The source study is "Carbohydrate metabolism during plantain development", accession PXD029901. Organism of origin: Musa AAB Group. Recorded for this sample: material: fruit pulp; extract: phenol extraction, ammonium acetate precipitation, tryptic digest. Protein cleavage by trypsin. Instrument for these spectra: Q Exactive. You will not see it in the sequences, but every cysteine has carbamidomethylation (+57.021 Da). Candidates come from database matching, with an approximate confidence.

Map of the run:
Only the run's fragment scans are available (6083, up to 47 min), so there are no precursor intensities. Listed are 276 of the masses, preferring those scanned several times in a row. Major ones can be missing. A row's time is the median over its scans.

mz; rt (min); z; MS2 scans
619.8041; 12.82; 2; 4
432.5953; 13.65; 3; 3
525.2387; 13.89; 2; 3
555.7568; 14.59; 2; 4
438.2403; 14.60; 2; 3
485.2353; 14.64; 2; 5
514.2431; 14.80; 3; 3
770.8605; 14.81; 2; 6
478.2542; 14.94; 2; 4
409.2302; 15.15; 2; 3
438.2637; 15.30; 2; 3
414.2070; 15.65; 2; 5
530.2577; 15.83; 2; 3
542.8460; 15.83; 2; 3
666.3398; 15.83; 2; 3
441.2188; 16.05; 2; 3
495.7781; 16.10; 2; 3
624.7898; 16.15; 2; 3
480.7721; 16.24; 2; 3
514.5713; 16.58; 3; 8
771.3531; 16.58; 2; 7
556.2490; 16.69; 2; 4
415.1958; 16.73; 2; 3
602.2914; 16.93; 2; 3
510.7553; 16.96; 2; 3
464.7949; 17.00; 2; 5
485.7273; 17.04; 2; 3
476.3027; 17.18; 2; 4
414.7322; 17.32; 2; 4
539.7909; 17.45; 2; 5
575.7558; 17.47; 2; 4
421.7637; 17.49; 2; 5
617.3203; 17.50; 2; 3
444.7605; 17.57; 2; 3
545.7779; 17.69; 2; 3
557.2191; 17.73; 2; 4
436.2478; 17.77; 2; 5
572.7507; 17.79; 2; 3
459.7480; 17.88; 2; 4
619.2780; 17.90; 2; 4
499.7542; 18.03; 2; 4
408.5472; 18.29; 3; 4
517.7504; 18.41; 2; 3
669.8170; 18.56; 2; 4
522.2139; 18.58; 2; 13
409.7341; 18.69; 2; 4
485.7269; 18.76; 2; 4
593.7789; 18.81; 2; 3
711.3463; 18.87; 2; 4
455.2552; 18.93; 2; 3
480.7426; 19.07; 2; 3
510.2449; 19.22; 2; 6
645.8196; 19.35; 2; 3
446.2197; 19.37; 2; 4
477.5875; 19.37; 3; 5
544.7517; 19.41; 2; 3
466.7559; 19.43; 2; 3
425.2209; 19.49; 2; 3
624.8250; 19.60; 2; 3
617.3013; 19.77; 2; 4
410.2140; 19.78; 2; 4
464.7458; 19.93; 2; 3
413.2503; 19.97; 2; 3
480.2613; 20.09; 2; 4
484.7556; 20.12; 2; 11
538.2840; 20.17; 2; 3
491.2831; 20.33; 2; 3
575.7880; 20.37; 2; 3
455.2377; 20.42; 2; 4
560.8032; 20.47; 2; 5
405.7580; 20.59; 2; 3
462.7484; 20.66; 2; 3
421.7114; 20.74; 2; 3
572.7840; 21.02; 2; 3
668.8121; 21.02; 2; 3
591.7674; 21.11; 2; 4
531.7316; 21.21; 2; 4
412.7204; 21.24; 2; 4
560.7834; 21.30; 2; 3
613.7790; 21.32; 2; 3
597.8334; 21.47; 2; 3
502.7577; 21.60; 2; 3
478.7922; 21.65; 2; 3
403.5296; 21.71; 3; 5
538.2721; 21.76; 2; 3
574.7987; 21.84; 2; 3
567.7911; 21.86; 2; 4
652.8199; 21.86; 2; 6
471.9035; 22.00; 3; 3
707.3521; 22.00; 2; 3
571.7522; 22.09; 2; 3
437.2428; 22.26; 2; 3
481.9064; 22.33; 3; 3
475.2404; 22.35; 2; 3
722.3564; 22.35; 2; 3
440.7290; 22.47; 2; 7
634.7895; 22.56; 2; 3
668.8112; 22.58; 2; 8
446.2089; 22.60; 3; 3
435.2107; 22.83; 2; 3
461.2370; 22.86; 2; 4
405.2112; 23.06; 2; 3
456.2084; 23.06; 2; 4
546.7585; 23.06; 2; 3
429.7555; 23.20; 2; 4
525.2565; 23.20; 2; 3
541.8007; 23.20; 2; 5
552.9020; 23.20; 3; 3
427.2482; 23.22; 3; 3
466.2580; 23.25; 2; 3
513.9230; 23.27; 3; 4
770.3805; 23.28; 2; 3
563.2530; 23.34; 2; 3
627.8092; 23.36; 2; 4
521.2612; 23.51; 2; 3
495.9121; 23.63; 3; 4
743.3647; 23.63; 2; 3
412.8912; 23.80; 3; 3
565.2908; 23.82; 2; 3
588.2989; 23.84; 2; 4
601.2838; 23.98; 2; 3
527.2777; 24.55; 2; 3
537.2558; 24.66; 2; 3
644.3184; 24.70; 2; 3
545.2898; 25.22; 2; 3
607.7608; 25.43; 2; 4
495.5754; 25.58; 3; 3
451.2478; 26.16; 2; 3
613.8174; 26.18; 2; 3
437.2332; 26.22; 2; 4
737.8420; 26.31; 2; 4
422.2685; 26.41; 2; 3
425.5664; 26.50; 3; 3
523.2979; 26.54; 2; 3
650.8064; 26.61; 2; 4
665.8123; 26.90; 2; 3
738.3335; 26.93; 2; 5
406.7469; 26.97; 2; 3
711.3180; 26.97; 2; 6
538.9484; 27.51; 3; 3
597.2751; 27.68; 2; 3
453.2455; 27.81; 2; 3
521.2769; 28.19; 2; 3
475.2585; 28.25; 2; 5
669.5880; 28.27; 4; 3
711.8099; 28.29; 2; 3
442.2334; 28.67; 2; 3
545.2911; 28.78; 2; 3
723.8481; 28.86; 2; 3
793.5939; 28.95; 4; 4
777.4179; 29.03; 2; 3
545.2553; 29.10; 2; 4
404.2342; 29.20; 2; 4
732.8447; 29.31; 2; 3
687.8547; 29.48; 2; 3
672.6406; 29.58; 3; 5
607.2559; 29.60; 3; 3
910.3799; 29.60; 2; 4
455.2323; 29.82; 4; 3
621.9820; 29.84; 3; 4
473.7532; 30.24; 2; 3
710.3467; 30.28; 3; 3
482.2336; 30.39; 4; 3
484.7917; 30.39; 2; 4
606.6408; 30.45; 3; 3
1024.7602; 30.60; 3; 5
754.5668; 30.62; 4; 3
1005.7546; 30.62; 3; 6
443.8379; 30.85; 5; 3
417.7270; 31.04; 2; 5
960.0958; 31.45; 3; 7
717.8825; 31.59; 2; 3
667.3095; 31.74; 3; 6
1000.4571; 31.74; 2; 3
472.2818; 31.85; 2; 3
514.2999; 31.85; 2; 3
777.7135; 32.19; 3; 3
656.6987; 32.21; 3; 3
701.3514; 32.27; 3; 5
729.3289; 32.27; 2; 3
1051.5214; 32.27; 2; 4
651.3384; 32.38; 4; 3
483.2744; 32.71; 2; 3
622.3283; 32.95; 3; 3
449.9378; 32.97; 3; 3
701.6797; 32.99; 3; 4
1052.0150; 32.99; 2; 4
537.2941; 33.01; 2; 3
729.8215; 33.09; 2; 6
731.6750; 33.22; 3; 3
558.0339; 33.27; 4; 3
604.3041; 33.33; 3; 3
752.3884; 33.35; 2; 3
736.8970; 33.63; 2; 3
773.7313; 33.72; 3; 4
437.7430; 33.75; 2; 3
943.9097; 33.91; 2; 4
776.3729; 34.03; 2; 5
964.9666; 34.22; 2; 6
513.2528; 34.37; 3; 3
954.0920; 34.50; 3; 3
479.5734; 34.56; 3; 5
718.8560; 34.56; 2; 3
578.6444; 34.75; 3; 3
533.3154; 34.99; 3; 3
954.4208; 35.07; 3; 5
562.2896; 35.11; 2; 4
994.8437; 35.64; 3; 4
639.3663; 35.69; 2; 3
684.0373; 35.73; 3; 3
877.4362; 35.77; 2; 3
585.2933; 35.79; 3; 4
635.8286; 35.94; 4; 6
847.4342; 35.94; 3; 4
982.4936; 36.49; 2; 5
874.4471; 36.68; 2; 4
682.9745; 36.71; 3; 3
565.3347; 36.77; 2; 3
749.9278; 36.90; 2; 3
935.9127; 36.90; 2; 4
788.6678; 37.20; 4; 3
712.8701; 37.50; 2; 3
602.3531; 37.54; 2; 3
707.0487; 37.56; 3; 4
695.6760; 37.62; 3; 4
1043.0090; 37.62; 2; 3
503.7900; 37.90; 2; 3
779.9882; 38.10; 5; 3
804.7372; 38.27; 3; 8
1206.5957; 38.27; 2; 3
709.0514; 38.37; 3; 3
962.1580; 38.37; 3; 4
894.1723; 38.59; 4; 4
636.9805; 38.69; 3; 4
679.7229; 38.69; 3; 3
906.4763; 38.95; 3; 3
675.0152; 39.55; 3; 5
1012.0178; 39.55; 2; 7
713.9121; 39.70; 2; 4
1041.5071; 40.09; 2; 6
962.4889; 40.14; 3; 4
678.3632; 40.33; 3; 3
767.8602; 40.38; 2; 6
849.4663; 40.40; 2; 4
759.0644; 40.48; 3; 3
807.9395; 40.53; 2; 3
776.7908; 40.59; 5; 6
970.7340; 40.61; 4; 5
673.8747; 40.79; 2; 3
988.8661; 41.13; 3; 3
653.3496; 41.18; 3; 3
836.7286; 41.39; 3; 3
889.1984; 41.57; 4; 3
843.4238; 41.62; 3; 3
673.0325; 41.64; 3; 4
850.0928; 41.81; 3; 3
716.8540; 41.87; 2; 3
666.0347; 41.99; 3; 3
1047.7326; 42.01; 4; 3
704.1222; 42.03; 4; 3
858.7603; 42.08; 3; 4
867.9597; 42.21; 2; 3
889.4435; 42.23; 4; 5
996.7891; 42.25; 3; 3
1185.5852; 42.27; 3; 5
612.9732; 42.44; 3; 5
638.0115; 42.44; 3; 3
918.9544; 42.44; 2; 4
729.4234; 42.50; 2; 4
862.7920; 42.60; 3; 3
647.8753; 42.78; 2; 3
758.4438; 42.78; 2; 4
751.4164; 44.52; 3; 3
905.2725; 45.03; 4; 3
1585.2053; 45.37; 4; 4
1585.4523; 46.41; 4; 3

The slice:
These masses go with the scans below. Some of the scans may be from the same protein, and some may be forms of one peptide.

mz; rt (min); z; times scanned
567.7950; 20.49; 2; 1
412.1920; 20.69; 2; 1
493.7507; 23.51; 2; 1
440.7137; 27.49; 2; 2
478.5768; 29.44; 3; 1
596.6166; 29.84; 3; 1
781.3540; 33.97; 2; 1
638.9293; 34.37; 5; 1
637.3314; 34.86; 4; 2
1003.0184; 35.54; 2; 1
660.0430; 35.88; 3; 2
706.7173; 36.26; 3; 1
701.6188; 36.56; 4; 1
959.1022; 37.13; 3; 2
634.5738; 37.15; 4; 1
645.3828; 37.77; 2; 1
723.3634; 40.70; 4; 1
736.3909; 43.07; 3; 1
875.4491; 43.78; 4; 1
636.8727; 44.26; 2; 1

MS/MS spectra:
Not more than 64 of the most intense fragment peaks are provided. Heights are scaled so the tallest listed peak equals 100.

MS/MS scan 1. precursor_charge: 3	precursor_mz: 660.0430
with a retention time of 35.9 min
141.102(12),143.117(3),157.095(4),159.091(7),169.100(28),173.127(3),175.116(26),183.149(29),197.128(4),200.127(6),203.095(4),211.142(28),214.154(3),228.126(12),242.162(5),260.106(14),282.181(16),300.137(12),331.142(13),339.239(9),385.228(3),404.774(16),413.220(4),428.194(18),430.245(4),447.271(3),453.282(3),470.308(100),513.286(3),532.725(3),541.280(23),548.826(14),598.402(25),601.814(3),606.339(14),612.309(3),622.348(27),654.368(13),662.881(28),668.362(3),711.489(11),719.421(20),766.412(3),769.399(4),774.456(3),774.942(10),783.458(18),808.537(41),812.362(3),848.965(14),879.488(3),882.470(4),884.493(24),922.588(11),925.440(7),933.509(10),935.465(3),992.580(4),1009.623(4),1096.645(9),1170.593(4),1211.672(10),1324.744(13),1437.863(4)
Best match: LPAMQILDSSNPLKPVVR
Match confidence: 99%
Peak assignments:
  470.31 y4
  808.54 y7
  183.15 a2
  662.88 y12(2+)
  211.14 b2
  622.35 y17(3+)
  175.12 y1
  598.40 y5
  884.49 y16(2+)
  541.28 b5
  719.42 y13(2+)
  783.46 y14(2+)
  428.19 internal PAMQ
  404.77 y7(2+)
  282.18 b3
  548.83 y10(2+)
  260.11 internal MQ
  606.34 y11(2+)
  848.97 y15(2+)
  1324.74 y12
  654.37 b6
  331.14 internal AMQ
  300.14 internal PAM
  711.49 y6
  922.59 y8
  1211.67 y11
  774.94 y14-NH3(2+)
  1096.65 y10
  339.24 internal PLK
  992.58 y9-NH3
  882.47 b8
  1170.59 b11
  197.13 internal PV
  413.22 b4
  1009.62 y9
  1437.86 y13
  513.29 a5
  774.46 y14-H2O(2+)
  453.28 y4-NH3
  385.23 a4

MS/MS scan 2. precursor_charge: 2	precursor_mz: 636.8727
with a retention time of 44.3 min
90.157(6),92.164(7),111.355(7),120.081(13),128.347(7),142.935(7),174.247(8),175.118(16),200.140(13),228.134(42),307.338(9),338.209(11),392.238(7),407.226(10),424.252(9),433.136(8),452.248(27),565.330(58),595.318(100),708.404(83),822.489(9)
Best match: [Gln->pyro-Glu]-QLLNILGTVYR
Match confidence: 90%
Peak assignments:
  595.32 y5
  708.40 y6
  565.33 b5
  228.13 internal LN
  452.25 b4
  175.12 y1
  200.14 internal LN-CO
  338.21 b3
  424.25 a4

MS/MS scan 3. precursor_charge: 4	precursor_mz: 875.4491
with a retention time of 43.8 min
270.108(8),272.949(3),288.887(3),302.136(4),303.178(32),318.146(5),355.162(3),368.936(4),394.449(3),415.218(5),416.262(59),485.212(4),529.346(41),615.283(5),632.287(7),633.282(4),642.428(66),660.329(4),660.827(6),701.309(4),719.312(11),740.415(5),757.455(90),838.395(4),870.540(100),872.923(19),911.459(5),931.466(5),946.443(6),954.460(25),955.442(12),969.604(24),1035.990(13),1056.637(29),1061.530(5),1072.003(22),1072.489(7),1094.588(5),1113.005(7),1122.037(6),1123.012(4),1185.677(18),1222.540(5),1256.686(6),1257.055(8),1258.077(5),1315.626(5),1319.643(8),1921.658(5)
Best match: YSPHFSPLKFDPEQAYYATAESVLDLLIQR
Match confidence: 99%
Peak assignments:
  870.54 y7
  757.46 y6
  642.43 y5
  416.26 y3
  529.35 y4
  303.18 y2
  1056.64 y9
  954.46 b16(2+)
  969.60 y8
  872.92 b15(2+)
  1185.68 y10
  1035.99 b17(2+)
  719.31 b6
  1319.64 b11
  1257.06 b22-NH3(2+)
  1113.01 b19-H2O(2+)
  632.29 b5
  1122.04 b19(2+)
  660.83 b11(2+) isotope
  911.46 b8-H2O
  415.22 internal SVLD
  485.21 b4
  660.33 b11(2+)
  701.31 b6-H2O
  302.14 internal TAE
  355.16 internal PEQ

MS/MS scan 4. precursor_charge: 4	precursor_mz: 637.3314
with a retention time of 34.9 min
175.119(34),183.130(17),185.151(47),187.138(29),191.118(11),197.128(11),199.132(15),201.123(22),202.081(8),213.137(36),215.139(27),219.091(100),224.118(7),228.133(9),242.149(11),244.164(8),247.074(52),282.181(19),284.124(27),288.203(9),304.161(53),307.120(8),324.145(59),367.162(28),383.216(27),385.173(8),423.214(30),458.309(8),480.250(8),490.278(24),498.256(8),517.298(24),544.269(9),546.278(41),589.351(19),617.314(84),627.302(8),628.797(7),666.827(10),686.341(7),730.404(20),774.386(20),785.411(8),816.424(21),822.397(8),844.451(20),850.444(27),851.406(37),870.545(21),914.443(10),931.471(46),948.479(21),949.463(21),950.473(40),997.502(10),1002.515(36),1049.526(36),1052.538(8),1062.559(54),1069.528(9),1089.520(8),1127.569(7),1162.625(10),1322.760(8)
Best match: VPAIAHPLAEESSEIASNIAYHAR
Match confidence: 99%
Peak assignments:
  617.31 y5
  931.47 y8
  546.28 y4
  1002.52 y9
  175.12 y1
  383.22 y3
  490.28 internal PAIAH
  816.42 y23(3+)
  844.45 y7
  730.40 y6
  774.39 y14(2+)
  282.18 internal PAI
  589.35 b6
  197.13 b2
  914.44 y8-NH3
  627.30 internal PLAEES

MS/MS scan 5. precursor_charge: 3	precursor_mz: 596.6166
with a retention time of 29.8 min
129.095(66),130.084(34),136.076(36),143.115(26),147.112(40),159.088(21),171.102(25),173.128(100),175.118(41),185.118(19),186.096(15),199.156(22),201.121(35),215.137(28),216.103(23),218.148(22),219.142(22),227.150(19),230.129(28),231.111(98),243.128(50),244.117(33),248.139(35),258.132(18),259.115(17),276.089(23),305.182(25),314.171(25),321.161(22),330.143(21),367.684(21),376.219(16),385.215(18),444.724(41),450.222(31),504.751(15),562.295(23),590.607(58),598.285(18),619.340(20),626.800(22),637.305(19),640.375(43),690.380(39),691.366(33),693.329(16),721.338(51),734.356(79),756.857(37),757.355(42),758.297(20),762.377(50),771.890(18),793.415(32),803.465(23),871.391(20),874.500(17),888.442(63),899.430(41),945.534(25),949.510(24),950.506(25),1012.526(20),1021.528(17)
Best match: QFAGNEELHAEWASAK
Match confidence: 99%
Peak assignments:
  590.61 precursor-H2O(3+)
  721.34 y13(2+)
  762.38 y7
  757.36 y14(2+) isotope
  899.43 y8
  147.11 y1
  756.86 y14(2+)
  201.12 y2-NH3
  248.14 a2
  130.08 y1-NH3
  450.22 y8(2+)
  305.18 y3
  562.30 y5
  626.80 y11-H2O(2+)
  218.15 y2
  330.14 b3-NH3
  871.39 b8-H2O
  1012.53 y9
  376.22 y4

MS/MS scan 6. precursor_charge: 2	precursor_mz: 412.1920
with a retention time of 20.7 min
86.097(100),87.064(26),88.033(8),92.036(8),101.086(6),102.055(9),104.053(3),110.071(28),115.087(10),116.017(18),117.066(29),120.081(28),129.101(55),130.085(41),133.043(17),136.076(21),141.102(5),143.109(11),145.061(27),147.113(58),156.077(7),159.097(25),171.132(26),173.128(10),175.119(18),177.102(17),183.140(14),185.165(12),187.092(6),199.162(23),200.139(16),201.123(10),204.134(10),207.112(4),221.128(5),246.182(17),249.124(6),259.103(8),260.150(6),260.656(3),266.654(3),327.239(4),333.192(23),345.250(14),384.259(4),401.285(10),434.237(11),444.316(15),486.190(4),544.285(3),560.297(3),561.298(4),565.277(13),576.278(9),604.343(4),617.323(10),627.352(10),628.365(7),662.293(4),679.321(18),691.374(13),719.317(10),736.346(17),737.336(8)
Best match: SGNMTWK
Match confidence: 99%
Peak assignments:
  147.11 y1
  129.10 y1-H2O
  130.09 y1-NH3
  117.07 a2
  145.06 b2
  333.19 y2
  679.32 y5
  736.35 y6
  565.28 y4
  434.24 y3
  719.32 y6-NH3
  259.10 b3
  662.29 y5-NH3
  104.05 imm(M)
Looks chimeric with: KVVGCSCVVVK, 3+, precursor 412.23. Ions: y2 246.18, b3 327.24, y3 345.25, b4 384.26, y4 444.32, y5 604.34

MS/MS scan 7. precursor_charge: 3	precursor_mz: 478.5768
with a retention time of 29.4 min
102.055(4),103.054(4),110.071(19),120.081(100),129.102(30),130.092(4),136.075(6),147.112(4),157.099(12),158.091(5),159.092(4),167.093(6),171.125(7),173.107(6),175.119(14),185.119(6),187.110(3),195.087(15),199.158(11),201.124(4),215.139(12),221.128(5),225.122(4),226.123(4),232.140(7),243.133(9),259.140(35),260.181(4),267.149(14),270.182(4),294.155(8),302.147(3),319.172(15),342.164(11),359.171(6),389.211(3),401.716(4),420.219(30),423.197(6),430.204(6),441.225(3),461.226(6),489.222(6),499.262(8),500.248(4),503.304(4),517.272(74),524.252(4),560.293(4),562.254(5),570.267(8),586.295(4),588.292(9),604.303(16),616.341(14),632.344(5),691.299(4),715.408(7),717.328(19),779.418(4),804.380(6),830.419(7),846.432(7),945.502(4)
Best match: FFGHVEISPTGSR
Match confidence: 99%
Peak assignments:
  120.08 imm(F)
  517.27 y5
  259.14 y5(2+)
  420.22 y4
  110.07 imm(H)
  717.33 b6
  604.30 y6
  319.17 y3
  195.09 internal GH
  175.12 y1
  267.15 a2
  215.14 internal EI-CO
  243.13 internal EI
  588.29 b5
  294.16 internal GHV
  499.26 y5-H2O
  830.42 b7
  846.43 y8
  423.20 internal GHVE
  167.09 internal GH-CO
  359.17 b6(2+)
  489.22 b4
  461.23 a4
  158.09 y1-NH3
  945.50 y9
  201.12 internal IS
  500.25 y5-NH3
  102.06 imm(E)
  560.29 a5
  586.30 y6-H2O
  225.12 internal EI-H2O
  441.23 internal FGHV
  302.15 y3-NH3

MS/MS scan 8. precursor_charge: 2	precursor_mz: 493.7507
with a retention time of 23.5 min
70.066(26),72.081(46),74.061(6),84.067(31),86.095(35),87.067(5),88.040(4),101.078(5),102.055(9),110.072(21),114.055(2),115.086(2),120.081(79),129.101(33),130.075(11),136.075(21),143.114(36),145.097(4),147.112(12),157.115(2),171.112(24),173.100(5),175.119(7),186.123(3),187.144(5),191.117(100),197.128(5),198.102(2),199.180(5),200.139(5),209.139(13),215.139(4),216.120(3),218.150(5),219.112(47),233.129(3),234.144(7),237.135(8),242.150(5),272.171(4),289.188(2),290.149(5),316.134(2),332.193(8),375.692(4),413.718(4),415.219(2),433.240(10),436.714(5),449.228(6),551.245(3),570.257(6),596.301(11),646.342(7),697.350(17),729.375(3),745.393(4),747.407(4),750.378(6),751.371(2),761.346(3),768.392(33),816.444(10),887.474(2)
Best match: AFATYTNAK
Match confidence: 99%
Peak assignments:
  191.12 a2
  120.08 imm(F)
  219.11 b2
  129.10 y1-H2O
  768.39 y7
  136.08 imm(Y)
  697.35 y6
  147.11 y1
  596.30 y5
  433.24 y4
  332.19 y3
  74.06 imm(T)
  449.23 y8-H2O(2+)
  750.38 y7-H2O
  218.15 y2
  290.15 b3
  200.14 y2-H2O
  375.69 y7-H2O(2+)

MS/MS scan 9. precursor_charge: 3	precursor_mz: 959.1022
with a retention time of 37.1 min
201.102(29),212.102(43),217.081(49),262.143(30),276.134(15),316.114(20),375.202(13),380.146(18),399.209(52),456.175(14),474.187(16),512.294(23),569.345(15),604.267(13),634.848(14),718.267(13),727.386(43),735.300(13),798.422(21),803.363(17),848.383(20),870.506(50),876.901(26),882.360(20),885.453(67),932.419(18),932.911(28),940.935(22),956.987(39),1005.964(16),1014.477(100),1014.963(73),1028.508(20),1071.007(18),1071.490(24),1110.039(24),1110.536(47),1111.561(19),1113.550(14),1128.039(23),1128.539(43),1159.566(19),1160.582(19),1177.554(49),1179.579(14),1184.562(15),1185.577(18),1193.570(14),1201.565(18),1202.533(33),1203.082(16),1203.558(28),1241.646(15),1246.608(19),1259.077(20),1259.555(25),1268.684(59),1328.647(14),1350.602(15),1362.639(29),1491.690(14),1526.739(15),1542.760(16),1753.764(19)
Best match: ASAEDFNLFQFNEGQYESASQLHSR
Match confidence: 99%
Peak assignments:
  885.45 y8
  399.21 y3
  217.08 internal ES
  1177.55 y10
  1128.54 y19(2+) isotope
  727.39 y6
  212.10 b3-H2O
  1362.64 y12
  876.90 y15(2+)
  1128.04 y19(2+)
  512.29 y4
  940.94 y16(2+)
  798.42 y7
  316.11 internal AED
  848.38 b8
  1259.08 y21(2+)
  1159.57 y10-H2O
  380.15 internal YES
  1201.57 y20(2+)
  932.42 y16-NH3(2+)
  1071.01 y18(2+)
  803.36 y14(2+)
  1005.96 y17-NH3(2+)
  474.19 b5
  276.13 internal FQ
  1350.60 y23-NH3(2+)
  1491.69 y13
  456.18 b5-H2O
  735.30 b7
  375.20 internal FNL
  718.27 b7-NH3

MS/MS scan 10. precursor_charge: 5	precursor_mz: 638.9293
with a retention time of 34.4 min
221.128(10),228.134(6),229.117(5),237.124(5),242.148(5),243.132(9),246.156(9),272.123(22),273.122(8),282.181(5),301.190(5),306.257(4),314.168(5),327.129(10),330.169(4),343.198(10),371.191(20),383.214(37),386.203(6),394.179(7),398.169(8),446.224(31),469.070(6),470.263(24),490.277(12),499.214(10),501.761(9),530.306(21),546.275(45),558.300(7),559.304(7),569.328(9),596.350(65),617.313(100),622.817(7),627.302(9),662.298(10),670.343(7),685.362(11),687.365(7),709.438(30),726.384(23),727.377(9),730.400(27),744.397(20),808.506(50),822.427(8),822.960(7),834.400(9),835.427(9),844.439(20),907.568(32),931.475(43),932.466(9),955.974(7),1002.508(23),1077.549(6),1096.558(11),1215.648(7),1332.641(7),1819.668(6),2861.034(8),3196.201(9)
Compared with scan 4, this peptide measures about 644.31 Da heavier. The peaks in common include that scan's y3, y4, y5, y6, y7, y8 and y9.
Best match: ETNATKVPAIAHPLAEESSEIASNIAYHAR
Match confidence: 90%
Peak assignments:
  617.31 y5
  546.28 y4
  931.48 y8
  383.21 y3
  730.40 y6
  726.38 b7-H2O
  1002.51 y9
  744.40 b7
  844.44 y7
  490.28 internal PAIAH
  327.13 b3-H2O
  499.21 b5-H2O
  246.16 y2
  243.13 internal EI
  501.76 y9(2+)
  627.30 b6-H2O
  822.43 b16(2+)
  398.17 b4-H2O
  622.82 y11(2+)
  558.30 y10(2+)
  1215.65 b12-H2O
  386.20 internal IASN
  228.13 internal NI
  314.17 internal LAE
  282.18 internal PAI

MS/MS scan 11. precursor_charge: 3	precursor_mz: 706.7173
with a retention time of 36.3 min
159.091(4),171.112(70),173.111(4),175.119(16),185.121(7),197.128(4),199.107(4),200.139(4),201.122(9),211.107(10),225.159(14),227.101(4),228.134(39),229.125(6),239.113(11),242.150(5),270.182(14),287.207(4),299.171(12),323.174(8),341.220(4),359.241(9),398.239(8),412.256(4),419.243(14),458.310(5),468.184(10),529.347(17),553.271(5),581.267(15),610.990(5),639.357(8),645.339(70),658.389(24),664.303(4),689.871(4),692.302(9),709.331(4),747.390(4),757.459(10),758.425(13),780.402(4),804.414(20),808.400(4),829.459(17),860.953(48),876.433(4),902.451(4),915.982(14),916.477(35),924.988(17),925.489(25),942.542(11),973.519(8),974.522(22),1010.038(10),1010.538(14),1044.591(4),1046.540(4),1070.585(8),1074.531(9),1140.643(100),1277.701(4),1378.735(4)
Best match: VAVQLNDTHPTLAIPELMR
Match confidence: 99%
Peak assignments:
  1140.64 y10
  171.11 b2
  645.34 y5
  860.95 y15(2+)
  228.13 internal VQ
  916.48 y16-NH3(2+)
  925.49 y16(2+) isotope
  974.52 y17(2+)
  804.41 y14(2+)
  924.99 y16(2+)
  829.46 y7
  175.12 y1
  419.24 y3
  1010.54 y18(2+) isotope
  270.18 b3
  915.98 y16-H2O(2+)
  758.43 y6
  299.17 internal AVQ
  239.11 internal TH
  942.54 y8
  468.18 internal NDTH
  1010.04 y18(2+)
  398.24 b4
  639.36 y11(2+)
  323.17 y5(2+)
  242.15 internal QL
  412.26 internal AVQL
  747.39 y13(2+)
  200.14 internal VQ-CO
  1277.70 y11
  199.11 internal PT
  341.22 internal VQL
  689.87 y12(2+)
  227.10 internal PE
  1378.74 y12

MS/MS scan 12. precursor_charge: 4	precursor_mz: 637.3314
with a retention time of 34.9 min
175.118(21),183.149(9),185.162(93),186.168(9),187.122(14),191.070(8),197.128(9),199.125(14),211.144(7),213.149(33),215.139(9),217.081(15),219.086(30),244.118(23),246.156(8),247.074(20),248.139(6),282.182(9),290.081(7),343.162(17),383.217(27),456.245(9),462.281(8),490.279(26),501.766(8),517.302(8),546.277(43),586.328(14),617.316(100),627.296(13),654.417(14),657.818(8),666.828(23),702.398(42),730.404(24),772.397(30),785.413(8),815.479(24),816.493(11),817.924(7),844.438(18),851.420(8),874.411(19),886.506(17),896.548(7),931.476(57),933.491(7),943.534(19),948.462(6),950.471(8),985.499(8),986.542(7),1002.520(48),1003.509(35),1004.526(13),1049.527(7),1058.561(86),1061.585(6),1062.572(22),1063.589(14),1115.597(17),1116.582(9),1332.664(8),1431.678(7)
The same precursor as scan 4 and at about the same time. Recurring here: that scan's y1, y3, y4, y5, y6, y7, y8 and y9.
Best match: VPAIAHPLAEESSEIASNIAYHAR
Match confidence: 99%
Peak assignments:
  617.32 y5
  931.48 y8
  1002.52 y9
  546.28 y4
  383.22 y3
  490.28 internal PAIAH
  730.40 y6
  175.12 y1
  874.41 y16(2+)
  844.44 y7
  1115.60 y10
  627.30 internal PLAEES
  282.18 internal PAI
  197.13 b2
  657.82 y12-NH3(2+)
  985.50 y9-NH3
  246.16 y2
  501.77 y9(2+)
Looks chimeric with: VIDGAIGAQWLK, 2+, precursor 635.86. Ions: b5 456.25, y6 702.40, y7 815.48, y9 943.53, y10 1058.56

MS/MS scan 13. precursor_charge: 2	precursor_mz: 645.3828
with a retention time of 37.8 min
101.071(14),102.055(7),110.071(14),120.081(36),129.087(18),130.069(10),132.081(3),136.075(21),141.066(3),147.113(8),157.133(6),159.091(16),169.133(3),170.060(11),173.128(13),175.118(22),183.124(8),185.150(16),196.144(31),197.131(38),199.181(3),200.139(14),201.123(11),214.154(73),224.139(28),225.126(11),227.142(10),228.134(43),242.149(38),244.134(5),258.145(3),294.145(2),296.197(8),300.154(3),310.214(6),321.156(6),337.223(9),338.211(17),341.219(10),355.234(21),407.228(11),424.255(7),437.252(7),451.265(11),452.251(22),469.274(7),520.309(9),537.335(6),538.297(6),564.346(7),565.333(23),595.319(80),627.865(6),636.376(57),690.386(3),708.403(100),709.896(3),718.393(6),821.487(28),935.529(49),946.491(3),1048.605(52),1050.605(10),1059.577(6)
Compared with scan 2, this peptide measures about 17.02 Da heavier. Shared peaks include that scan's y1, y5 and y6. Shifted by that mass: that scan's b3 to 355.23, b4 to 469.27.
Best match: QLLNILGTVYR
Match confidence: 99%
Peak assignments:
  708.40 y6
  595.32 y5
  214.15 a2
  636.38 precursor-H2O(2+)
  1048.61 y9
  935.53 y8
  228.13 internal LN
  242.15 b2
  224.14 b2-H2O
  821.49 y7
  565.33 b5-NH3
  175.12 y1
  452.25 b4-NH3
  355.23 b3
  136.08 imm(Y)
  338.21 b3-NH3
  101.07 a1
  200.14 internal LN-CO
  173.13 internal TV-CO
  451.27 b4-H2O
  201.12 internal TV
  341.22 internal LLN
  337.22 b3-H2O
  437.25 y3
  564.35 b5-H2O
  469.27 b4
  538.30 y4
  321.16 y2-NH3
  258.15 internal GTV
  690.39 y6-H2O

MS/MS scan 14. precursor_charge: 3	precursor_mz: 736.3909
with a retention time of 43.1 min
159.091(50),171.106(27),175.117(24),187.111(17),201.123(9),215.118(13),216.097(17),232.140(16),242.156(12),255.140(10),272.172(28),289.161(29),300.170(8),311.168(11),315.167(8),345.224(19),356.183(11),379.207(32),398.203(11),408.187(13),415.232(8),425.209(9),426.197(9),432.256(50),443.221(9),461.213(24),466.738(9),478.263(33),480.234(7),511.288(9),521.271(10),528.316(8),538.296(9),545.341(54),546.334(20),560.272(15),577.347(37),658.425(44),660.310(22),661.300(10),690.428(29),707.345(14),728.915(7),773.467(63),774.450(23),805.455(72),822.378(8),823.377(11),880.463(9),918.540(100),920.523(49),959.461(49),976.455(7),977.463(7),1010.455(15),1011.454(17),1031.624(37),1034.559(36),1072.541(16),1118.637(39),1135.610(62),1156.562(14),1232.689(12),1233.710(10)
Best match: WLKTDEWITNFDLLSGLR
Match confidence: 99%
Peak assignments:
  1135.61 y10
  545.34 y5
  432.26 y4
  159.09 imm(W)
  959.46 b7
  920.52 y8
  658.43 y6
  1034.56 y9
  175.12 y1
  345.22 y3
  1072.54 b8
  1156.56 b9-NH3
  300.17 b2
  415.23 y4-NH3
  528.32 y5-NH3
  480.23 b7(2+)

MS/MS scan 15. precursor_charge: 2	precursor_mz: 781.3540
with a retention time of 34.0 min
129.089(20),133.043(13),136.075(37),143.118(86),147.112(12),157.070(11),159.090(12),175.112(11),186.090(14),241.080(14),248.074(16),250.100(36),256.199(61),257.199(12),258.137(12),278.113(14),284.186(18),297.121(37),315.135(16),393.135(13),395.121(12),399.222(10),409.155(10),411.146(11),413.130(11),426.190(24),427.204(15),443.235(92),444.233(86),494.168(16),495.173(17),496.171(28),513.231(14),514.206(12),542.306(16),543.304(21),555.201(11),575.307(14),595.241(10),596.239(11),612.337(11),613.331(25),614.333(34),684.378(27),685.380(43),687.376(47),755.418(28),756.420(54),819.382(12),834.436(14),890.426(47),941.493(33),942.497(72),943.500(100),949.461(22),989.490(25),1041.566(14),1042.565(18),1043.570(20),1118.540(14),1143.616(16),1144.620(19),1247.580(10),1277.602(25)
Best match: EGQEEVAEDWLEK
Match confidence: 90%
Peak assignments:
  890.43 y7
  297.12 b3-H2O
  989.49 y8
  315.14 b3
  1118.54 y9
  159.09 imm(W)
  147.11 y1
  819.38 y6
  555.20 b5-H2O
  1247.58 y10

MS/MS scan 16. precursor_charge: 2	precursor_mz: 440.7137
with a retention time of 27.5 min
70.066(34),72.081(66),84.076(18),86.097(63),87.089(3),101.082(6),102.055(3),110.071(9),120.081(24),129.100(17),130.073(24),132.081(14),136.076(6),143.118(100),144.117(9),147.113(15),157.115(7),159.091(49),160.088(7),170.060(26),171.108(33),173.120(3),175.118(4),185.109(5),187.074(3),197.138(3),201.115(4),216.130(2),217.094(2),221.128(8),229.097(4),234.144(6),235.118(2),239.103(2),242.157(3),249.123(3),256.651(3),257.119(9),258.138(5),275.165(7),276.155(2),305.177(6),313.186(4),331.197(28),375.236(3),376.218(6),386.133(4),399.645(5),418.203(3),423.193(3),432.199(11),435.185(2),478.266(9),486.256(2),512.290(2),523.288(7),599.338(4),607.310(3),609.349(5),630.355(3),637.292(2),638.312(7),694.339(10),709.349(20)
Best match: WSEFPSK
Match confidence: 99%
Peak assignments:
  159.09 imm(W)
  70.07 imm(P)
  331.20 y3
  120.08 imm(F)
  129.10 y1-H2O
  147.11 y1
  432.20 precursor-NH3(2+)
  694.34 y6
  478.27 y4
  234.14 y2
  313.19 y3-H2O
  607.31 y5
  102.06 imm(E)
Looks chimeric with: GLADFTQK, 2+, precursor 440.23. Ions: y3 376.22, y4 523.29, y5 638.31, y6 709.35

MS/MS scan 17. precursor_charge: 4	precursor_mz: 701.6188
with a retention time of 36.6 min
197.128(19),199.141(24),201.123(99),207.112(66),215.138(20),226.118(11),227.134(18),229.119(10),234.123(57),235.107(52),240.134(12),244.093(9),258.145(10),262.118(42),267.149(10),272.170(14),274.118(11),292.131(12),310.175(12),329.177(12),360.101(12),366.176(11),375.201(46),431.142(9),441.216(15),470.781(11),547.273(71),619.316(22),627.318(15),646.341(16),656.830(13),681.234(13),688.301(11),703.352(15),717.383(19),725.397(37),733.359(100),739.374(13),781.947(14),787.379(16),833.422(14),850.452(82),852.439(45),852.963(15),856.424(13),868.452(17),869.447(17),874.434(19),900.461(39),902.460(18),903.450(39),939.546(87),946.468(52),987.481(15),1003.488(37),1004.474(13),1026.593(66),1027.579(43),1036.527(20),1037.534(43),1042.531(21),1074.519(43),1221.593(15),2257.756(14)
Best match: TVAYTNHTVLPEALEKWPQAIMYK
Match confidence: 90%
Peak assignments:
  201.12 b2
  850.45 y7
  852.44 y14(2+)
  900.46 y15-NH3(2+)
  1036.53 y8
  868.45 y22(3+)
  787.38 b7
  441.22 y3
  987.48 b9
  833.42 y7-NH3
  310.18 y2

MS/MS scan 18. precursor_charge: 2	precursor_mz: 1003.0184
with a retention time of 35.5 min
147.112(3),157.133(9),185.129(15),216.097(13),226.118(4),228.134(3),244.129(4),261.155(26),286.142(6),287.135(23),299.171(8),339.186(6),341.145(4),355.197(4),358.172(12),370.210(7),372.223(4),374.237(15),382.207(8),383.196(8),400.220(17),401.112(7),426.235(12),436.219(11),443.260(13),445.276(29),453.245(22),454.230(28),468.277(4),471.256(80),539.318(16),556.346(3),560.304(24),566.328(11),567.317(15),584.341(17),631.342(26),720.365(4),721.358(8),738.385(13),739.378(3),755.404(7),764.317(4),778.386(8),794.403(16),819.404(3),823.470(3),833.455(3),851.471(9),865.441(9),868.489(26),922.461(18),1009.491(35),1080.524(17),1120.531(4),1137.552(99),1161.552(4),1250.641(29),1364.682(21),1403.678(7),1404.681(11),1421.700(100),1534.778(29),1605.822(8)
Best match: ALTNAIGNLGASGAYADALNK
Match confidence: 98%
Peak assignments:
  1421.70 y15
  1137.55 y12
  471.26 b5
  1009.49 y10
  1250.64 y13
  445.28 y4
  1534.78 y16
  454.23 b5-NH3
  631.34 y6
  868.49 b9
  261.16 y2
  560.30 y5
  287.14 internal TNA
  453.25 b5-H2O
  1364.68 y14
  922.46 y9
  1080.52 y11
  584.34 b6
  400.22 b4
  794.40 y7
  374.24 y3
  567.32 b6-NH3
  185.13 b2
  216.10 internal TN
  738.39 b8-NH3
  443.26 a5
  1404.68 y15-NH3
  566.33 b6-H2O
  865.44 y8
  157.13 a2
  851.47 b9-NH3
  299.17 internal NAI
  382.21 b4-H2O
  1605.82 y17
  383.20 b4-NH3
  755.40 b8
  1403.68 y15-H2O
  1120.53 y12-NH3
  372.22 a4
  244.13 y2-NH3
  147.11 y1
  556.35 a6
  228.13 internal NL

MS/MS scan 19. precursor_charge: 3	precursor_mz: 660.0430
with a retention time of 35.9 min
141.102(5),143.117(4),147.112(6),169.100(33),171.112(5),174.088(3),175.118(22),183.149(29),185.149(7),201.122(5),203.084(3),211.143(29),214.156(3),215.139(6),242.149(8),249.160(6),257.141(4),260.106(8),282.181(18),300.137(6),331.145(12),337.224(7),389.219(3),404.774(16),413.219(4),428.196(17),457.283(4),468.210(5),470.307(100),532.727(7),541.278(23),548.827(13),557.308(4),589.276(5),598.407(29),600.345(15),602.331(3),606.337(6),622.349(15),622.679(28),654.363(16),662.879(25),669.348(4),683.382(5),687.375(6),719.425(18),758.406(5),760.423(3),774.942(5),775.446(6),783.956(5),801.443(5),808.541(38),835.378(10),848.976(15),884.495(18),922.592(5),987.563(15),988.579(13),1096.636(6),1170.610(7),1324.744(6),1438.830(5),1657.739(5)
Same precursor as scan 1 and at about the same time. Shared peaks include scan 1's y10(2+), y11(2+), y12, y12(2+), y13(2+), y15(2+), y16(2+) and y17(3+).
Best match: LPAMQILDSSNPLKPVVR
Match confidence: 99%
Peak assignments:
  470.31 y4
  808.54 y7
  183.15 a2
  211.14 b2
  598.41 y5
  622.68 y17(3+) isotope
  662.88 y12(2+)
  541.28 b5
  175.12 y1
  719.43 y13(2+)
  884.50 y16(2+)
  282.18 b3
  428.20 internal PAMQ
  404.77 y7(2+)
  654.36 b6
  848.98 y15(2+)
  622.35 y17(3+)
  548.83 y10(2+)
  331.15 internal AMQ
  242.15 internal QI
  260.11 internal MQ
  775.45 y14-NH3(2+) isotope
  606.34 y11(2+)
  1324.74 y12
  300.14 internal PAM
  1096.64 y10
  922.59 y8
  774.94 y14-NH3(2+)
  413.22 b4
  214.16 internal QI-CO
  203.08 internal AM

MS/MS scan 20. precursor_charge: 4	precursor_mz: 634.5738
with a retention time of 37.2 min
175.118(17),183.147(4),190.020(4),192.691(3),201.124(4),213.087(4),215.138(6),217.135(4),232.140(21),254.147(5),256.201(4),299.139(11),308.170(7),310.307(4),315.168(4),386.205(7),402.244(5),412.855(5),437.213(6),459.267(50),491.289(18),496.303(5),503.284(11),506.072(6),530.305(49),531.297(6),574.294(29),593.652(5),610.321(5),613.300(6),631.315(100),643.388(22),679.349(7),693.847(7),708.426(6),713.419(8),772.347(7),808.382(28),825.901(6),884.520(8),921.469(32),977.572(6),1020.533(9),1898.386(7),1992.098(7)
Best match: LGHELEEIVEQEKDAALGN[Deamidated]GGLGR
Match confidence: 99%
Peak assignments:
  631.32 y7
  459.27 y5
  921.47 b8
  574.29 y6
  808.38 b7
  232.14 y2
  175.12 y1
  1020.53 b9
  386.21 internal QEK
  308.17 b3
  693.85 y14(2+)
  437.21 b4
  402.24 y4
  315.17 internal KDA

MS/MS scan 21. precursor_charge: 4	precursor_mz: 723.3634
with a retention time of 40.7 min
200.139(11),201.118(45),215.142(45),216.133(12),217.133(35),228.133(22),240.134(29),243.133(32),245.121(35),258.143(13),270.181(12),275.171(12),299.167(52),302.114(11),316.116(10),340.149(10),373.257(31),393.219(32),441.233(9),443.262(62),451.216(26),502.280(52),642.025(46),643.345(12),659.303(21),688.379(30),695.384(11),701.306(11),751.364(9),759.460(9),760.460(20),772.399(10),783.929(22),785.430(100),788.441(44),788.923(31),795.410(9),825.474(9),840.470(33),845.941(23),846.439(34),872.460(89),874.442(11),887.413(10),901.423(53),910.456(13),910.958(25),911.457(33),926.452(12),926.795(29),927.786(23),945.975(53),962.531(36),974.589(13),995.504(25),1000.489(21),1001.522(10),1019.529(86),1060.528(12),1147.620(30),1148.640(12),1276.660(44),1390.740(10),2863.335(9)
Best match: ISKEGQEEVAEDWLEKFSPWEVVR
Match confidence: 99%
Peak assignments:
  785.43 y6
  872.46 y7
  1019.53 y8
  901.42 b8
  945.98 y15(2+)
  1276.66 y10
  846.44 y13(2+) isotope
  911.46 y14(2+) 2nd isotope
  243.13 internal LE
  393.22 y6(2+)
  373.26 y3
  688.38 y5
  1147.62 y9
  926.80 y23(3+) isotope
  451.22 b8(2+)
  910.96 y14(2+) isotope
  995.50 y16(2+)
  845.94 y13(2+)
  1000.49 b9
  910.46 y14(2+)
  258.14 b5(2+)
  926.45 y23(3+)
  216.13 internal SK
  643.35 b6
  695.38 y11(2+)
  302.11 internal DW
  1001.52 y8-H2O
  316.12 internal AED
  441.23 b4-NH3

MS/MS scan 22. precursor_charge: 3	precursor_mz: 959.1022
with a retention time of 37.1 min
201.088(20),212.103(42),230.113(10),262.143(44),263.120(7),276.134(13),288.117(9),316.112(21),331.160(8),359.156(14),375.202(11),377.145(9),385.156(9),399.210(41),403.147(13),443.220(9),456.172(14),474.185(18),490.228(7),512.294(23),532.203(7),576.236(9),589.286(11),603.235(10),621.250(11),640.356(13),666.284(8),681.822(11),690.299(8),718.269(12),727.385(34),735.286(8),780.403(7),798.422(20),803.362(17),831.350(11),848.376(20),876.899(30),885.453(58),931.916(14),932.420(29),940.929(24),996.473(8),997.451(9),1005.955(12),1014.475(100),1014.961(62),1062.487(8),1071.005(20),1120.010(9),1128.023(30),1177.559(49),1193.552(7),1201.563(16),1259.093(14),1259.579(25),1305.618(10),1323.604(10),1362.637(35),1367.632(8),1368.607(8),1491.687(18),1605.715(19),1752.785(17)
Same precursor as scan 9 and at about the same time. The peaks in common include that scan's y12, y13, y14(2+), y15(2+), y16(2+), y18(2+), y19(2+) and y20(2+).
Best match: ASAEDFNLFQFNEGQYESASQLHSR
Match confidence: 99%
Peak assignments:
  1014.48 y17(2+)
  885.45 y8
  1177.56 y10
  212.10 b3-H2O
  399.21 y3
  1362.64 y12
  727.39 y6
  876.90 y15(2+)
  1128.02 y19(2+)
  932.42 y16-NH3(2+)
  940.93 y16(2+)
  512.29 y4
  316.11 internal AED
  798.42 y7
  1071.01 y18(2+)
  201.09 internal AE
  848.38 b8
  1605.72 y14
  474.19 b5
  1491.69 y13
  1752.79 y15
  803.36 y14(2+)
  1201.56 y20(2+)
  931.92 y16-H2O(2+)
  359.16 b4
  456.17 b5-H2O
  276.13 internal FQ
  640.36 y5
  403.15 internal SAED
  1005.96 y17-NH3(2+)
  718.27 b7-NH3
  681.82 y12(2+)
  621.25 b6
  375.20 internal FNL
  589.29 y10(2+)
  831.35 b8-NH3
  230.11 b3
  603.24 b6-H2O
  1323.60 y22(2+)
  1305.62 y11
  377.15 internal DFN
  288.12 internal SAE
  735.29 b7
  996.47 y9-H2O
  331.16 a4
  1062.49 y18-NH3(2+)
  490.23 internal DFNL
  780.40 y7-H2O

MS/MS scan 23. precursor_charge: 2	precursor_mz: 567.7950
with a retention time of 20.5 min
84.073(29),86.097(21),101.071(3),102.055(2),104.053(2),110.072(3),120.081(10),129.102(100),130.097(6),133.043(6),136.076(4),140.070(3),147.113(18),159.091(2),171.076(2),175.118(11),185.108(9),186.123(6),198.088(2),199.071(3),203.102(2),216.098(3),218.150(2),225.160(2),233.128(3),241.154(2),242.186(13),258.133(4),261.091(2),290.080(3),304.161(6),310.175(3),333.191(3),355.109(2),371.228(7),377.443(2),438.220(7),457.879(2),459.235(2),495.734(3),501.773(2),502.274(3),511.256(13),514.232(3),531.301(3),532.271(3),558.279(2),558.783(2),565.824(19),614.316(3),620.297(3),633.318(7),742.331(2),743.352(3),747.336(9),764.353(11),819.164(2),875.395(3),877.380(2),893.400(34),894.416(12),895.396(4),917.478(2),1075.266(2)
Best match: LKEMTVEER
Match confidence: 99%
Peak assignments:
  893.40 y7
  86.10 imm(L/I)
  242.19 b2
  511.26 y8(2+)
  764.35 y6
  175.12 y1
  747.34 y6-NH3
  371.23 b3
  633.32 y5
  304.16 y2
  875.40 y7-H2O
  502.27 b4
  532.27 y4
  102.06 imm(E)
  558.78 precursor-H2O(2+)
  104.05 imm(M)
  225.16 b2-NH3

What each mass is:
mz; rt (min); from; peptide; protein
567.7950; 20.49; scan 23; LKEMTVEER; Alpha-1,4 glucan phosphorylase (A0A804JP58)
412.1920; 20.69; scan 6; SGNMTWK; Alpha-1,4 glucan phosphorylase (A0A804JP58)
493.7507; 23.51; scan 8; AFATYTNAK; a variant or close relative of Alpha-1,4 glucan phosphorylase (A0A804JP58)
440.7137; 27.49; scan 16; WSEFPSK; Alpha-1,4 glucan phosphorylase (A0A804JP58)
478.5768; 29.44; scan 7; FFGHVEISPTGSR; Alpha-1,4 glucan phosphorylase (A0A804JP58)
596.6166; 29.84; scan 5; QFAGNEELHAEWASAK; Alpha-1,4 glucan phosphorylase (A0A804JP58)
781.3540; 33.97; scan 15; EGQEEVAEDWLEK; Alpha-1,4 glucan phosphorylase (A0A804JP58)
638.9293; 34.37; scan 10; ETNATKVPAIAHPLAEESSEIASNIAYHAR; Alpha-1,4 glucan phosphorylase (A0A804JP58)
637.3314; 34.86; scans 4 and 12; VPAIAHPLAEESSEIASNIAYHAR; Alpha-1,4 glucan phosphorylase (A0A804JP58)
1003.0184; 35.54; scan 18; ALTNAIGNLGASGAYADALNK; Alpha-1,4 glucan phosphorylase (A0A804JP58)
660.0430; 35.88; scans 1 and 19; LPAMQILDSSNPLKPVVR; Alpha-1,4 glucan phosphorylase (A0A804JP58)
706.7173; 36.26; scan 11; VAVQLNDTHPTLAIPELMR; Alpha-1,4 glucan phosphorylase (A0A804JP58)
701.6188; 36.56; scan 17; TVAYTNHTVLPEALEKWPQAIMYK; Alpha-1,4 glucan phosphorylase (A0A804JP58)
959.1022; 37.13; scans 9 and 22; ASAEDFNLFQFNEGQYESASQLHSR; Alpha-1,4 glucan phosphorylase (A0A804JP58)
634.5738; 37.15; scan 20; LGHELEEIVEQEKDAALGN[Deamidated]GGLGR; Alpha-1,4 glucan phosphorylase (A0A804JP58)
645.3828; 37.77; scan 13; QLLNILGTVYR; Alpha-1,4 glucan phosphorylase (A0A804JP58)
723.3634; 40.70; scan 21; ISKEGQEEVAEDWLEKFSPWEVVR; Alpha-1,4 glucan phosphorylase (A0A804JP58)
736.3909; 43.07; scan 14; WLKTDEWITNFDLLSGLR; Alpha-1,4 glucan phosphorylase (A0A804JP58)
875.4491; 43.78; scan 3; YSPHFSPLKFDPEQAYYATAESVLDLLIQR; Alpha-1,4 glucan phosphorylase (A0A804JP58)
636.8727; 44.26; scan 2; [Gln->pyro-Glu]-QLLNILGTVYR; Alpha-1,4 glucan phosphorylase (A0A804JP58)

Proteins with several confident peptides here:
- Scans 1, 2, 3, 4, 5, 6, 7, 8, 9, 10, 11, 12, 13, 14, 15, 16, 17, 18, 19, 20, 21, 22 and 23: 19 peptides of Alpha-1,4 glucan phosphorylase (GSMUA_181950.1, A0A804JP58, Musa acuminata) or of its close relatives.